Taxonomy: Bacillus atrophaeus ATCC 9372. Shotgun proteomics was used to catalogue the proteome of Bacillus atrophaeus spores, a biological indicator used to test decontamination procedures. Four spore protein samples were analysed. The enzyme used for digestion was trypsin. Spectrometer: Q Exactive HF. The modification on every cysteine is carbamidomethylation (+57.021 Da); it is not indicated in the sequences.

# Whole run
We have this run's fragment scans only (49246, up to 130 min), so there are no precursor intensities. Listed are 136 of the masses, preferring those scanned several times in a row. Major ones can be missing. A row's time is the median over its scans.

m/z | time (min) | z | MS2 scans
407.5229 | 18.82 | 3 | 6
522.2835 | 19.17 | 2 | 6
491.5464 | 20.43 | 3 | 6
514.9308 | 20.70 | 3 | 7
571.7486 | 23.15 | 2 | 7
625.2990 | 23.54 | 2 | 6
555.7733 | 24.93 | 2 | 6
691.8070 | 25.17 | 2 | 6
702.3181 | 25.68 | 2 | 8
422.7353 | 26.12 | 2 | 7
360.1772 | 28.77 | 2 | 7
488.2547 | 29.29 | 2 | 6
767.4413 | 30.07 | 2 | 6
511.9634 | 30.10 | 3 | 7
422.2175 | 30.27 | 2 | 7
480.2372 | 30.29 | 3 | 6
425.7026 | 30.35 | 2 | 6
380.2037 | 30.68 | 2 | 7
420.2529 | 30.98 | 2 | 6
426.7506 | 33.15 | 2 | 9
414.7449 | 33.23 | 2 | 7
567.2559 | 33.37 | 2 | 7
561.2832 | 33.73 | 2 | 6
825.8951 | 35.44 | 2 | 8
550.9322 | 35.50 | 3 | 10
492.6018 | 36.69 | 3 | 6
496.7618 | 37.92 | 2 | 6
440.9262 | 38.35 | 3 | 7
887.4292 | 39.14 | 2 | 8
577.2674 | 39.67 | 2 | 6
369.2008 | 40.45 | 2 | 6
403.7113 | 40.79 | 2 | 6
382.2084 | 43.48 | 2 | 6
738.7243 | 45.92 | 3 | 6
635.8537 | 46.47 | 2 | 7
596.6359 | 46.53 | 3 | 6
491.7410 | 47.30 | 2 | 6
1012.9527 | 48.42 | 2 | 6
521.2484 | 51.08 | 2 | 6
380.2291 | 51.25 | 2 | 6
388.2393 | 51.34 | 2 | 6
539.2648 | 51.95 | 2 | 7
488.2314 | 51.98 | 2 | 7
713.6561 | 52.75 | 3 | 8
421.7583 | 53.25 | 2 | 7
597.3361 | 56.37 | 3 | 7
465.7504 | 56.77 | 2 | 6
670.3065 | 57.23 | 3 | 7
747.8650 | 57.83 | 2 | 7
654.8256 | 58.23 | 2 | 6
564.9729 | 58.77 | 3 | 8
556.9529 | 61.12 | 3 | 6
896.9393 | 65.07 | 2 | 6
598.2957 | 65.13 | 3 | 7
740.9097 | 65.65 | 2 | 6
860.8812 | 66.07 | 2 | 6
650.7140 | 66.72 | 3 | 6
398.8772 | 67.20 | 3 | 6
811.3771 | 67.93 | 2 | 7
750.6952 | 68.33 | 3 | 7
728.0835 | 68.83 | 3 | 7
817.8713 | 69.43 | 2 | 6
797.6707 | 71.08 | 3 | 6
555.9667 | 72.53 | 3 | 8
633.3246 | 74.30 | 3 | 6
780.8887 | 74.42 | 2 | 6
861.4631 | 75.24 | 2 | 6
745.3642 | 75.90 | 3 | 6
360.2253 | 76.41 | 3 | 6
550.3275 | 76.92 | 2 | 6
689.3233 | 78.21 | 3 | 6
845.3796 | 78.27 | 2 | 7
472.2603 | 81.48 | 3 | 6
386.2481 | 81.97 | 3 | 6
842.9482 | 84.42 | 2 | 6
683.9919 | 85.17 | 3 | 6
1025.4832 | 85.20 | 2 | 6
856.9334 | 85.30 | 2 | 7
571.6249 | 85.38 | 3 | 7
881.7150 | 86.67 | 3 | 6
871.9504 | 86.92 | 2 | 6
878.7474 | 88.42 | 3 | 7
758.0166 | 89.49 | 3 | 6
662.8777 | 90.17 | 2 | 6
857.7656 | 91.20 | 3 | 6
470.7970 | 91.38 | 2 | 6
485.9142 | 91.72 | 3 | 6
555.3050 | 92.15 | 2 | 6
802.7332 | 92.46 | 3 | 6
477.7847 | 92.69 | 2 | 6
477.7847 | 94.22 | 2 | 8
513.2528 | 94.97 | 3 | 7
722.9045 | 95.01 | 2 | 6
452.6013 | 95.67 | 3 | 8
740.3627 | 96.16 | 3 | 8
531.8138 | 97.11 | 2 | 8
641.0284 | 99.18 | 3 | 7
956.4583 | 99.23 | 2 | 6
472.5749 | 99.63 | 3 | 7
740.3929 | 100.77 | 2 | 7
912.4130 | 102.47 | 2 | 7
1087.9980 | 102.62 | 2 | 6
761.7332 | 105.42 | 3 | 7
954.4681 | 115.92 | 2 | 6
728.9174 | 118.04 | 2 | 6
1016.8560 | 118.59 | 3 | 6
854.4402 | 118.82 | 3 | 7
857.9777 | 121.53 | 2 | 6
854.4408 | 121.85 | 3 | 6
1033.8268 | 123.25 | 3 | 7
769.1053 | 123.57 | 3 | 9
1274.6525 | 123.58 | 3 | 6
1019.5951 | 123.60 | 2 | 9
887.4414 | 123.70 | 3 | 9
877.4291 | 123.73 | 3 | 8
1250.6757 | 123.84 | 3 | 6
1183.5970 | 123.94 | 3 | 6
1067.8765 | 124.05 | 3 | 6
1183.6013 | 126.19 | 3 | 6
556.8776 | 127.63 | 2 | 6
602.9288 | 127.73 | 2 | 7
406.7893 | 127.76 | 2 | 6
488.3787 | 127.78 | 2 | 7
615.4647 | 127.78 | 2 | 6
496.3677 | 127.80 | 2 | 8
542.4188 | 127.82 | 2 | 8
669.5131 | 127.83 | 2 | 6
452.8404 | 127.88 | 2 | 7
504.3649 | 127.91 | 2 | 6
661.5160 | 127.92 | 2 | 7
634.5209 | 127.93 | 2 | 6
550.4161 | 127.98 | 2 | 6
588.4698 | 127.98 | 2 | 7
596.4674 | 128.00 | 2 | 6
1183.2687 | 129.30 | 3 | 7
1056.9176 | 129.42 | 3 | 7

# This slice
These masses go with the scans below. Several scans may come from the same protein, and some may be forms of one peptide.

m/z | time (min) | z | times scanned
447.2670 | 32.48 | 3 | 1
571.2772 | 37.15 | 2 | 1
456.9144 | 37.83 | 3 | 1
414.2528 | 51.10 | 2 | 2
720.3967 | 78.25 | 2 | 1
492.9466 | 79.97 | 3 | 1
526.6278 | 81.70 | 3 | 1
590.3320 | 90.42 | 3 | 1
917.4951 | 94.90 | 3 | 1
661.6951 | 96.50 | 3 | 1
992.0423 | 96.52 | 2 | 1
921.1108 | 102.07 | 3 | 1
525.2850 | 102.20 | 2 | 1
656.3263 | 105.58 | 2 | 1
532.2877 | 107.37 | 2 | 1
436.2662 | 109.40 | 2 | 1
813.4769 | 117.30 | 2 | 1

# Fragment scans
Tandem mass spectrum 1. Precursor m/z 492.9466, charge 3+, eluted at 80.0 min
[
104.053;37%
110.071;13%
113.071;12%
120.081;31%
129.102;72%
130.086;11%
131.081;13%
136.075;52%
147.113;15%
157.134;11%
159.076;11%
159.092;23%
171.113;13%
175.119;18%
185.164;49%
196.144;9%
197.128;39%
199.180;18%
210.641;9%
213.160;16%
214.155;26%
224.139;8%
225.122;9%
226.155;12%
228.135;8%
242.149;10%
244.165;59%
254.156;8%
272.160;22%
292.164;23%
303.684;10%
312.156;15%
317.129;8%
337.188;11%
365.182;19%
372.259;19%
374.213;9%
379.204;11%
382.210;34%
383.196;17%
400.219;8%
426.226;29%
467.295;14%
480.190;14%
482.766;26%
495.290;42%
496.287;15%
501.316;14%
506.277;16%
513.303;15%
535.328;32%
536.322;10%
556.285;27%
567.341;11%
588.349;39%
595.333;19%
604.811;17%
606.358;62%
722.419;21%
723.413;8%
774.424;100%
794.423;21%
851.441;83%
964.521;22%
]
Proposed peptides:
1. QLSAILGGMAYKPK | 0.99
Ions assigned: 104.05 [Imm-M], 129.10 [y1-H2O], 130.09 [y1-NH3], 131.08 [internal SA-CO], 136.08 [Imm-Y], 147.11 [y1], 159.08 [internal SA], 171.11 [internal LG], 214.16 [a2], 224.14 [b2-H2O], 225.12 [b2-NH3], 226.16 [y2-H2O], 228.14 [internal LGG], 242.15 [b2], 244.17 [y2], 272.16 [internal LSA], 292.16 [internal YK], 303.68 [y5++], 312.16 [b3-NH3], 317.13 [internal GGMA], 372.26 [y3], 382.21 [b4-H2O], 383.20 [b4-NH3], 400.22 [b4], 426.23 [y8++], 482.77 [y9++], 495.29 [b5-H2O], 513.30 [b5], 535.33 [y4], 606.36 [y5], 722.42 [b8-H2O], 794.42 [y7], 851.44 [y8], 964.52 [y9]

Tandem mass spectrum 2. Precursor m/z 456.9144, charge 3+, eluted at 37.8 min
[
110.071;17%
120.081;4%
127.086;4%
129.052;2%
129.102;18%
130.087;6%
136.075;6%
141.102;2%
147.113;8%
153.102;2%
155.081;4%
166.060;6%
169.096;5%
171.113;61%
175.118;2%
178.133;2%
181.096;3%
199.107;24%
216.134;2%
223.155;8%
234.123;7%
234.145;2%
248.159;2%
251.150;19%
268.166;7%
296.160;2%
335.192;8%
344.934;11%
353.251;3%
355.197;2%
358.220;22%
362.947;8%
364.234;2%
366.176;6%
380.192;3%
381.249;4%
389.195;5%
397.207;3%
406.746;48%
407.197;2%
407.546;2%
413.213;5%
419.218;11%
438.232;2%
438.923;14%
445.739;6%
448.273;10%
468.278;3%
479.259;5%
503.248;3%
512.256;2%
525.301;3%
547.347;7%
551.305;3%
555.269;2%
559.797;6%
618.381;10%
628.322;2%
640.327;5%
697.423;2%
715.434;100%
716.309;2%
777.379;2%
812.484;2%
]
Proposed peptides:
1. LHLDLHDKYSK | 0.99
Ions assigned: 110.07 [Imm-H], 129.10 [y1-H2O], 130.09 [y1-NH3], 136.08 [Imm-Y], 147.11 [y1], 199.11 [y3++], 216.13 [y2-H2O], 223.16 [a2], 234.15 [y2], 251.15 [b2], 364.23 [b3], 366.18 [internal HLD], 380.19 [y6-H2O++], 389.20 [y6++], 397.21 [y3], 419.22 [y10+++], 445.74 [y7++], 479.26 [b4], 503.25 [y8++], 525.30 [y4], 559.80 [y9++], 628.32 [y10++], 640.33 [y5], 777.38 [y6]
Probable co-eluting peptide: TPPAVISTK, 2+, precursor 457.27. Ions: 248.16 [y2], 296.16 [b3], 335.19 [y3], 448.27 [y4], 547.35 [y5], 618.38 [y6], 715.43 [y7], 812.48 [y8]

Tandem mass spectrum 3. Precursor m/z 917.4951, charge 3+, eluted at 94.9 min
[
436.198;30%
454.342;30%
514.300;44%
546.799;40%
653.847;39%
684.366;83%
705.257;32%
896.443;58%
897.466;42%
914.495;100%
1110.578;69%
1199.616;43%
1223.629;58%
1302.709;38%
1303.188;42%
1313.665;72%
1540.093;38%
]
Proposed peptides:
1. LRDEVAPDTLLTINGDIPDRQTGLK | 0.90
Ions assigned: 514.30 [y9++], 653.85 [b12-H2O++], 684.37 [b6], 896.44 [b8], 897.47 [y8-NH3], 914.50 [y8], 1110.58 [b10], 1199.62 [y11], 1302.71 [b24++], 1313.67 [y12]

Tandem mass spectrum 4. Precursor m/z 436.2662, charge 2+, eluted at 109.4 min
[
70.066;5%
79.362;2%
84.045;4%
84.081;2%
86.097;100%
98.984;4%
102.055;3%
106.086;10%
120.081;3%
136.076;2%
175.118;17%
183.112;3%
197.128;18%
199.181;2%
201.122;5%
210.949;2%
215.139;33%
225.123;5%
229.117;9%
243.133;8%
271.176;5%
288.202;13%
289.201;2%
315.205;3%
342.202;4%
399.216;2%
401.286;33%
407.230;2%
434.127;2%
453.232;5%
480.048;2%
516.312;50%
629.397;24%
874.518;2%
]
Proposed peptides:
1. ELLDLLR | 0.99
Ions assigned: 84.05 [Imm-E-H2O], 86.10 [Imm-L/I], 102.06 [a1], 175.12 [y1], 201.12 [internal LD-CO], 215.14 [a2], 225.12 [b2-H2O], 229.12 [internal LD], 243.13 [b2], 271.18 [y2-NH3], 288.20 [y2], 315.21 [y5++], 342.20 [internal LLD], 401.29 [y3], 453.23 [b4-H2O], 516.31 [y4], 629.40 [y5]

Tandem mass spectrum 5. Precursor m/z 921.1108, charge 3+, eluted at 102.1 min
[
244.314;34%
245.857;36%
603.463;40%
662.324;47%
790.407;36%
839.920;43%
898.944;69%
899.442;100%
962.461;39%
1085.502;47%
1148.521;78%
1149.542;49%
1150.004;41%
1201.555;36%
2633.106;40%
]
Proposed peptides:
1. LTFTEDEQPMVAHIWGDKPENFR via the M+1 peak | 0.55
Ions assigned: 662.32 [y5], 790.41 [y6], 898.94 [y15++], 899.44 [y15++ iso1], 962.46 [y8], 1148.52 [y9], 1149.54 [y19++]

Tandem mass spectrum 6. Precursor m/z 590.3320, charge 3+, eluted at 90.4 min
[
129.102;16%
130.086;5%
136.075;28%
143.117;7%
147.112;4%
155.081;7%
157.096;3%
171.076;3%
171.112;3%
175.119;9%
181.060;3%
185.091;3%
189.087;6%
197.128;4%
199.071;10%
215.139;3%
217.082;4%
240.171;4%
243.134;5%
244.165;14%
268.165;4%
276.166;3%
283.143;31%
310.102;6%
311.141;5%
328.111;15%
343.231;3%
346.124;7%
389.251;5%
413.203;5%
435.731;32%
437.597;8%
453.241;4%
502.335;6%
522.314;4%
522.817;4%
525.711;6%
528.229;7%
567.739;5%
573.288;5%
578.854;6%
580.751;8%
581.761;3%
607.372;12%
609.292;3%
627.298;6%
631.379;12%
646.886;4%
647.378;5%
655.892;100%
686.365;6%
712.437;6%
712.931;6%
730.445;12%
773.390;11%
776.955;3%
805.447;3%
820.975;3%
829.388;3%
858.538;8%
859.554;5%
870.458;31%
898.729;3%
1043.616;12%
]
Proposed peptides:
1. ESELPGIGQKVEILTR | 0.99
Ions assigned: 143.12 [internal GI-CO], 155.08 [internal PG], 171.11 [internal GI], 175.12 [y1], 189.09 [a2], 197.13 [internal LT-H2O], 199.07 [b2-H2O], 215.14 [internal LT], 217.08 [b2], 243.13 [internal EL], 268.17 [internal LPG], 276.17 [y2], 328.11 [b3-H2O], 346.12 [b3], 389.25 [y3], 502.34 [y4], 522.31 [y9++], 522.82 [y9++ iso1], 578.85 [y10++], 607.37 [y11++], 631.38 [y5], 646.89 [y12-H2O++], 647.38 [y12-NH3++], 655.89 [y12++], 712.44 [y13++], 730.45 [y6], 776.96 [y14++], 858.54 [y7], 1043.62 [y9]

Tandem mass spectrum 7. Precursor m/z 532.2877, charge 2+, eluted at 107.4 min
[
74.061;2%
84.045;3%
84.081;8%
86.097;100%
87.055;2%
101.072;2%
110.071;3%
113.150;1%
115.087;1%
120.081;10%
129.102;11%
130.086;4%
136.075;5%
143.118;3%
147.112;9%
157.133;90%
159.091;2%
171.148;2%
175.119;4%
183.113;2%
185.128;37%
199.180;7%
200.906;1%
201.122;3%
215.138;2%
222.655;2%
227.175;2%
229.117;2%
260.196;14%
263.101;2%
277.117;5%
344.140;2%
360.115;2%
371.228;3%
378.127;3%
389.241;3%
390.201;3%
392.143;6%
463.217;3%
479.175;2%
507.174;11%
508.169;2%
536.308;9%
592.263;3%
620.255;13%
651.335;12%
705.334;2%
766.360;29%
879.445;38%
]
Proposed peptides:
1. ALLDDFEIK | 0.99
Ions assigned: 84.05 [Imm-E-H2O], 84.08 [Imm-K-NH3], 86.10 [Imm-L/I], 120.08 [Imm-F], 129.10 [y1-H2O], 130.09 [y1-NH3], 147.11 [y1], 157.13 [a2], 185.13 [b2], 199.18 [internal LL-CO], 201.12 [internal LD-CO], 227.18 [internal LL], 229.12 [internal LD], 260.20 [y2], 263.10 [internal DF], 277.12 [internal FE], 371.23 [y3-H2O], 378.13 [internal DDF], 389.24 [y3], 390.20 [internal FEI], 392.14 [internal DFE], 507.17 [internal DDFE], 536.31 [y4], 651.34 [y5], 766.36 [y6], 879.45 [y7]

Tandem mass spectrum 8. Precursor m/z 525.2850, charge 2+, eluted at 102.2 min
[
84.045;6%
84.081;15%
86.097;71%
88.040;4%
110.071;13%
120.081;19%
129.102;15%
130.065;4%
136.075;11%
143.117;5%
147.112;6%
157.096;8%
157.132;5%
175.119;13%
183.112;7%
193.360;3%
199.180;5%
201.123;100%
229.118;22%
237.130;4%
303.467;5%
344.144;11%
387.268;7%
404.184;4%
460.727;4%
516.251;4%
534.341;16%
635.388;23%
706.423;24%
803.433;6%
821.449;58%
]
Proposed peptides:
1. DLDATFVIR | 0.99
Ions assigned: 86.10 [Imm-L/I], 88.04 [a1], 120.08 [Imm-F], 175.12 [y1], 201.12 [a2], 229.12 [b2], 344.14 [b3], 387.27 [y3], 534.34 [y4], 635.39 [y5], 706.42 [y6], 803.43 [y7-H2O], 821.45 [y7]

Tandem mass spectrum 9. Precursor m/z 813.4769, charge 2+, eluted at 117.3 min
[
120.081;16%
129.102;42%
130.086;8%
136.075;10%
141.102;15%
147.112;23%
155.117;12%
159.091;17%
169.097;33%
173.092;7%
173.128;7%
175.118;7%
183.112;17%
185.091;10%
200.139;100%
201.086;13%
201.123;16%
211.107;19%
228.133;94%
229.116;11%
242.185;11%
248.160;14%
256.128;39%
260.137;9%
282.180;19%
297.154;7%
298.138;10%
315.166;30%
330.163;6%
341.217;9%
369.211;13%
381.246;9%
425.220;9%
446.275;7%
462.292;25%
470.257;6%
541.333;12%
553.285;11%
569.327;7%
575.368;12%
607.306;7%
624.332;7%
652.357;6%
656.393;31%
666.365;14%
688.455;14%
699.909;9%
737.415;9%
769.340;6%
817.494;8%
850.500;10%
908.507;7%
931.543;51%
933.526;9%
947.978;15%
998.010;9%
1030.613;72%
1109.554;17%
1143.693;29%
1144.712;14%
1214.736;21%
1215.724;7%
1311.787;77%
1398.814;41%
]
Proposed peptides:
1. NISPAIVNELITLTK | 0.99
Ions assigned: 129.10 [y1-H2O], 130.09 [y1-NH3], 141.10 [internal PA-CO], 147.11 [y1], 169.10 [internal PA], 173.13 [internal IS-CO], 183.11 [internal IS-H2O], 185.09 [internal SP], 200.14 [a2], 201.12 [internal IS], 211.11 [b2-NH3], 228.13 [b2], 248.16 [y2], 256.13 [internal SPA], 282.18 [internal PAI], 297.15 [b3-H2O], 298.14 [b3-NH3], 315.17 [b3], 369.21 [internal ISPA], 381.25 [internal PAIV], 462.29 [y4], 470.26 [internal NELI], 575.37 [y5], 624.33 [internal PAIVNE], 656.39 [y12++], 688.46 [y6], 699.91 [y13++], 817.49 [y7], 931.54 [y8], 1030.61 [y9], 1143.69 [y10], 1214.74 [y11], 1311.79 [y12], 1398.81 [y13]

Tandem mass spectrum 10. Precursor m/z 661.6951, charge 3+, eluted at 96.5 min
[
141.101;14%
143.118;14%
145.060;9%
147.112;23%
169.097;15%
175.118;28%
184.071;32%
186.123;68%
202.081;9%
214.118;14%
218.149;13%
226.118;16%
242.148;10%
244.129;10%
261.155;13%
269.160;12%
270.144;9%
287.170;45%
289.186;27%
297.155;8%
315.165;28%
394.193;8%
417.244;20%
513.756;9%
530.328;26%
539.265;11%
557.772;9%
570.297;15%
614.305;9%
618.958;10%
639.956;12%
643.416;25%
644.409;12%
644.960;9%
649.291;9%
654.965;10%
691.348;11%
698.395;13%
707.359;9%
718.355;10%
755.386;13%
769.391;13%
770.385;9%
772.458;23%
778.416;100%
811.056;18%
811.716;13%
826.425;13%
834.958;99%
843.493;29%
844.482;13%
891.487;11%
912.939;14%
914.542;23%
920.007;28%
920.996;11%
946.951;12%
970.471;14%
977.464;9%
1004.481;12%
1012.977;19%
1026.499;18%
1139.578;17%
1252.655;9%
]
Proposed peptides:
1. GSGLICRPEVAAELIQAAK | 0.99
Ions assigned: 145.06 [b2], 147.11 [y1], 184.07 [b3-H2O], 202.08 [b3], 218.15 [y2], 242.15 [internal IQ], 287.17 [a4], 289.19 [y3], 297.16 [b4-H2O], 315.17 [b4], 417.24 [y4], 530.33 [y5], 643.42 [y6], 698.40 [y13++], 772.46 [y7], 778.42 [y14++], 834.96 [y15++], 843.49 [y8], 891.49 [y16++], 920.01 [y17++], 970.47 [b9]

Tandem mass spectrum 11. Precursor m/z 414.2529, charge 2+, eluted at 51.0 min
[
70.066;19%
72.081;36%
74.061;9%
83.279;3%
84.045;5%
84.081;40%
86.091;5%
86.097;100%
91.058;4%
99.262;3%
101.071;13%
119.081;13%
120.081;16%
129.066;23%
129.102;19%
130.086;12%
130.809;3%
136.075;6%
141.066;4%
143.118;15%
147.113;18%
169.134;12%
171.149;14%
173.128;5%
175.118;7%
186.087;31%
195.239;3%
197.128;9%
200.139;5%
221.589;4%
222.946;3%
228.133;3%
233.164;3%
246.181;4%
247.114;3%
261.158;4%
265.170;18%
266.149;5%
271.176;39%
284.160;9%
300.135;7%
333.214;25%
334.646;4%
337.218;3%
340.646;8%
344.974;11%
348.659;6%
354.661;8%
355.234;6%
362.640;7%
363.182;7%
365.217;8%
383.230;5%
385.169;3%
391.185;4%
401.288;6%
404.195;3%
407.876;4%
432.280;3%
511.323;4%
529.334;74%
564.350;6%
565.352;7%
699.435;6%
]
Proposed peptides:
1. AGGLPVSVK | 0.99
Ions assigned: 70.07 [Imm-P], 72.08 [Imm-V], 84.08 [Imm-K-NH3], 86.10 [Imm-L/I], 101.07 [a2], 129.07 [b2], 129.10 [y1-H2O], 130.09 [y1-NH3], 147.11 [y1], 169.13 [internal PV-CO], 186.09 [b3], 197.13 [internal PV], 228.13 [internal GGL], 246.18 [y2], 265.17 [y5++], 266.15 [internal PVS-H2O], 284.16 [internal PVS], 333.21 [y3], 383.23 [internal PVSV], 432.28 [y4], 511.32 [y5-H2O], 529.33 [y5], 699.44 [y7]

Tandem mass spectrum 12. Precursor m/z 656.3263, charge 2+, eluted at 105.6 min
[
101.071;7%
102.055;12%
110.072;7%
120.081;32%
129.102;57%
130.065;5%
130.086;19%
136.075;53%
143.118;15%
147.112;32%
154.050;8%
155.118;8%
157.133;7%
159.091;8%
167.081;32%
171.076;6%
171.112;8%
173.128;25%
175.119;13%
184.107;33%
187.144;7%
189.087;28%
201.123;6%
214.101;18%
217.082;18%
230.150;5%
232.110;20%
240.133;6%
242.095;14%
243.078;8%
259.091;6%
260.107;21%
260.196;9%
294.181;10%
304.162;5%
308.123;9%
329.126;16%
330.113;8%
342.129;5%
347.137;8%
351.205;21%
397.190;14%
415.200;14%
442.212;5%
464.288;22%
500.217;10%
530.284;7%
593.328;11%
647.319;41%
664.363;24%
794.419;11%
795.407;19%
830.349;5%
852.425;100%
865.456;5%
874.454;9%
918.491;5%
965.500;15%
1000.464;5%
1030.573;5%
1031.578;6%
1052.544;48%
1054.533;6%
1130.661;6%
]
Proposed peptides:
1. QMSIGMAELGFK | 0.99
Ions assigned: 101.07 [a1], 102.06 [Imm-E], 120.08 [Imm-F], 129.10 [y1-H2O], 130.09 [y1-NH3], 143.12 [internal IG-CO], 147.11 [y1], 171.11 [internal IG], 173.13 [internal SI-CO], 201.12 [internal SI], 232.11 [a2], 242.10 [b2-H2O], 243.08 [b2-NH3], 260.11 [b2], 294.18 [y2], 329.13 [b3-H2O], 330.11 [b3-NH3], 347.14 [b3], 351.21 [y3], 442.21 [b4-H2O], 464.29 [y4], 500.22 [b5-NH3], 593.33 [y5], 647.32 [parent-H2O++], 664.36 [y6], 795.41 [y7], 830.35 [b8-H2O], 852.43 [y8], 965.50 [y9], 1000.46 [b10-H2O], 1052.54 [y10]

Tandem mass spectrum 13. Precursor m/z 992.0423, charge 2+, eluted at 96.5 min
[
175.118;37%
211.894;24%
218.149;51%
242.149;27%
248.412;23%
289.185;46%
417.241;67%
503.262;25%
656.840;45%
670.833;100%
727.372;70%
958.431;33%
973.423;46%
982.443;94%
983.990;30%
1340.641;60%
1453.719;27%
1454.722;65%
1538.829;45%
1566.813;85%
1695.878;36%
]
Same neutral mass as scan 10, at another charge and at about the same time. The peaks in common include that scan's y2, y3 and y4.
Proposed peptides:
1. GSGLICRPEVAAELIQAAK | 0.90
Ions assigned: 218.15 [y2], 242.15 [internal IQ], 289.19 [y3], 417.24 [y4], 670.83 [b13++], 727.37 [b14++], 1340.64 [b13], 1453.72 [b14], 1538.83 [a15], 1566.81 [b15]

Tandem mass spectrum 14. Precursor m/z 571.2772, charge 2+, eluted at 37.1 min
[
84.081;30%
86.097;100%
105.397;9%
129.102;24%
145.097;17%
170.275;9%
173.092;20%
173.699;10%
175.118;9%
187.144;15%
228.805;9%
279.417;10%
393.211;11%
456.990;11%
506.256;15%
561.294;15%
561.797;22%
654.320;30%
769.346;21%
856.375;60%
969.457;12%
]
Proposed peptides:
1. ATISDGTYSAR | 0.99
Ions assigned: 86.10 [Imm-L/I], 145.10 [a2], 173.09 [b2], 175.12 [y1], 654.32 [y6], 769.35 [y7], 856.38 [y8], 969.46 [y9]

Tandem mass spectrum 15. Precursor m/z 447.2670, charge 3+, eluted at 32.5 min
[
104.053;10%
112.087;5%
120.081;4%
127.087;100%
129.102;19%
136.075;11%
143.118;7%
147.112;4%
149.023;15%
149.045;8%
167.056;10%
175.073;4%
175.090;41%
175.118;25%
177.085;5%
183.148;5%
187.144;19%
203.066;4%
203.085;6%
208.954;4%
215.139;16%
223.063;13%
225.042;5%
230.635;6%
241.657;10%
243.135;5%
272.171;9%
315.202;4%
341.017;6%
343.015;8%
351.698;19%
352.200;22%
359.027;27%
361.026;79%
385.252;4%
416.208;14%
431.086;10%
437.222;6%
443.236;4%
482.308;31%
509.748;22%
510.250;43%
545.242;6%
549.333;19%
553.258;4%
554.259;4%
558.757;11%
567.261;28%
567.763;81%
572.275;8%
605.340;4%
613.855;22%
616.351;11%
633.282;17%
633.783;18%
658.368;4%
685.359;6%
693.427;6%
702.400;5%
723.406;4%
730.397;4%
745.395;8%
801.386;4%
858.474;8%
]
Proposed peptides:
1. LEARPYKPLPR | 0.99
Ions assigned: 112.09 [Imm-R-NH3], 136.08 [Imm-Y], 175.12 [y1], 215.14 [a2], 241.66 [y4++], 243.14 [b2], 272.17 [y2], 385.25 [y3], 482.31 [y4], 549.33 [y9++], 605.34 [y10-NH3++], 613.86 [y10++], 730.40 [b6], 858.47 [b7]

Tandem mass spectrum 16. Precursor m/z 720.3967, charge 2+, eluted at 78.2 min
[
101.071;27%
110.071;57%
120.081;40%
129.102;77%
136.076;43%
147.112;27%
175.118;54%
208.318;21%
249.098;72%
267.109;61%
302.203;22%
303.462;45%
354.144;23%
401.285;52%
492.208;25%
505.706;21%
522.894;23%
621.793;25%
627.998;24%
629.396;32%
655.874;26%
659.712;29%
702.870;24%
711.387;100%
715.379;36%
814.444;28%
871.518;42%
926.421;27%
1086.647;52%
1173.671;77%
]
Compared with scan 4, the neutral mass is about 568.26 Da heavier. Shared peaks include that scan's y1, y3 and y5.
Proposed peptides:
1. EHSSKELLDLLR | 0.99
Ions assigned: 110.07 [Imm-H], 175.12 [y1], 249.10 [b2-H2O], 267.11 [b2], 354.14 [b3], 401.29 [y3], 629.40 [y5], 655.87 [y11++], 711.39 [parent-H2O++], 871.52 [y7], 1086.65 [y9], 1173.67 [y10]

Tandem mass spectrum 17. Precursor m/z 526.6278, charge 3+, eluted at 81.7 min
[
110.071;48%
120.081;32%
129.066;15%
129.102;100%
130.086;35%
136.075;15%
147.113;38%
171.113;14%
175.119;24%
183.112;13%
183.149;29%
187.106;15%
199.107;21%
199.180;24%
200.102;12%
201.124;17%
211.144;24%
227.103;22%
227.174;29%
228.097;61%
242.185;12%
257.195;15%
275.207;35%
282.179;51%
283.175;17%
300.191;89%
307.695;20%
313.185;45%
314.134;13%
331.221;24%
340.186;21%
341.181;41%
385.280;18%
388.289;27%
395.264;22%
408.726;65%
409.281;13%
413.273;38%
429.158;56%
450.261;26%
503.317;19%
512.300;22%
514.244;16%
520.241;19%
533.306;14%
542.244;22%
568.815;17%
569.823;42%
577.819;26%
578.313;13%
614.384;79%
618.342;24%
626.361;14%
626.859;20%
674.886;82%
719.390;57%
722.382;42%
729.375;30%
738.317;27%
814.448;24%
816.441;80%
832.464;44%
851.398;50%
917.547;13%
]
Proposed peptides:
1. VDAHWELIPEIKK | 0.99
Ions assigned: 110.07 [Imm-H], 129.10 [y1-H2O], 130.09 [y1-NH3], 147.11 [y1], 187.11 [a2], 257.20 [y2-H2O], 275.21 [y2], 307.70 [y5++], 340.19 [internal IPE], 388.29 [y3], 569.82 [y9-NH3++], 614.38 [y5], 738.32 [b6], 851.40 [b7]

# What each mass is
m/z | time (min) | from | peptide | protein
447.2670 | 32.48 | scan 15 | LEARPYKPLPR | tRNA-dihydrouridine synthase (A0ABM5LUA1)
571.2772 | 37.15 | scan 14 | ATISDGTYSAR | Bacillopeptidase F (A0ABM5LVV3)
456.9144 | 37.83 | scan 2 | LHLDLHDKYSK | tRNA-dihydrouridine synthase (A0ABM5LUA1)
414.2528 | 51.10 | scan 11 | AGGLPVSVK | tRNA-dihydrouridine synthase (A0ABM5LUA1)
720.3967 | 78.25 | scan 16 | EHSSKELLDLLR | tRNA-dihydrouridine synthase (A0ABM5LUA1)
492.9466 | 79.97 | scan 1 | QLSAILGGMAYKPK | YrvC (A0ABM5LZA9)
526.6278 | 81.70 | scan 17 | VDAHWELIPEIKK | tRNA-dihydrouridine synthase (A0ABM5LUA1)
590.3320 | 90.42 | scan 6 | ESELPGIGQKVEILTR | YrvC (A0ABM5LZA9)
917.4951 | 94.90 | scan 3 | LRDEVAPDTLLTINGDIPDRQTGLK | tRNA-dihydrouridine synthase (A0ABM5LUA1)
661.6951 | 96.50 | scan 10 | GSGLICRPEVAAELIQAAK | tRNA-dihydrouridine synthase (A0ABM5LUA1)
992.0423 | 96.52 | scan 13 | GSGLICRPEVAAELIQAAK | tRNA-dihydrouridine synthase (A0ABM5LUA1)
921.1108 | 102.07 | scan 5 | LTFTEDEQPMVAHIWGDKPENFR via the M+1 peak (uncertain) | tRNA-dihydrouridine synthase (A0ABM5LUA1), if the peptide is right
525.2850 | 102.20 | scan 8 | DLDATFVIR | Bacillopeptidase F (A0ABM5LVV3)
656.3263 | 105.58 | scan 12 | QMSIGMAELGFK | tRNA-dihydrouridine synthase (A0ABM5LUA1)
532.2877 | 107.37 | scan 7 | ALLDDFEIK | tRNA-dihydrouridine synthase (A0ABM5LUA1)
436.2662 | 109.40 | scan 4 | ELLDLLR | tRNA-dihydrouridine synthase (A0ABM5LUA1)
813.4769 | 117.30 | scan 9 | NISPAIVNELITLTK | High affinity arginine ABC transporter permease (A0ABN3ZAQ5)

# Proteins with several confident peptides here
- Scans 1 and 6: 2 peptides of YrvC (BATR1942_11550, A0ABM5LZA9). These scans cover residues 5-20 and 61-74 of its 165 residues.
- Scans 2, 3, 4, 7, 10, 11, 12, 13, 15, 16 and 17: 10 peptides of tRNA-dihydrouridine synthase (BATR1942_01630, A0ABM5LUA1). These scans cover residues 86-97, 116-143, 182-219, 248-281 and 311-319 of its 327 residues. Scan 5 may belong here too.
- Scans 8 and 14: 2 peptides of Bacillopeptidase F (BATR1942_05445, A0ABM5LVV3). These scans cover residues 1285-1295 and 1358-1366 of its 1435 residues.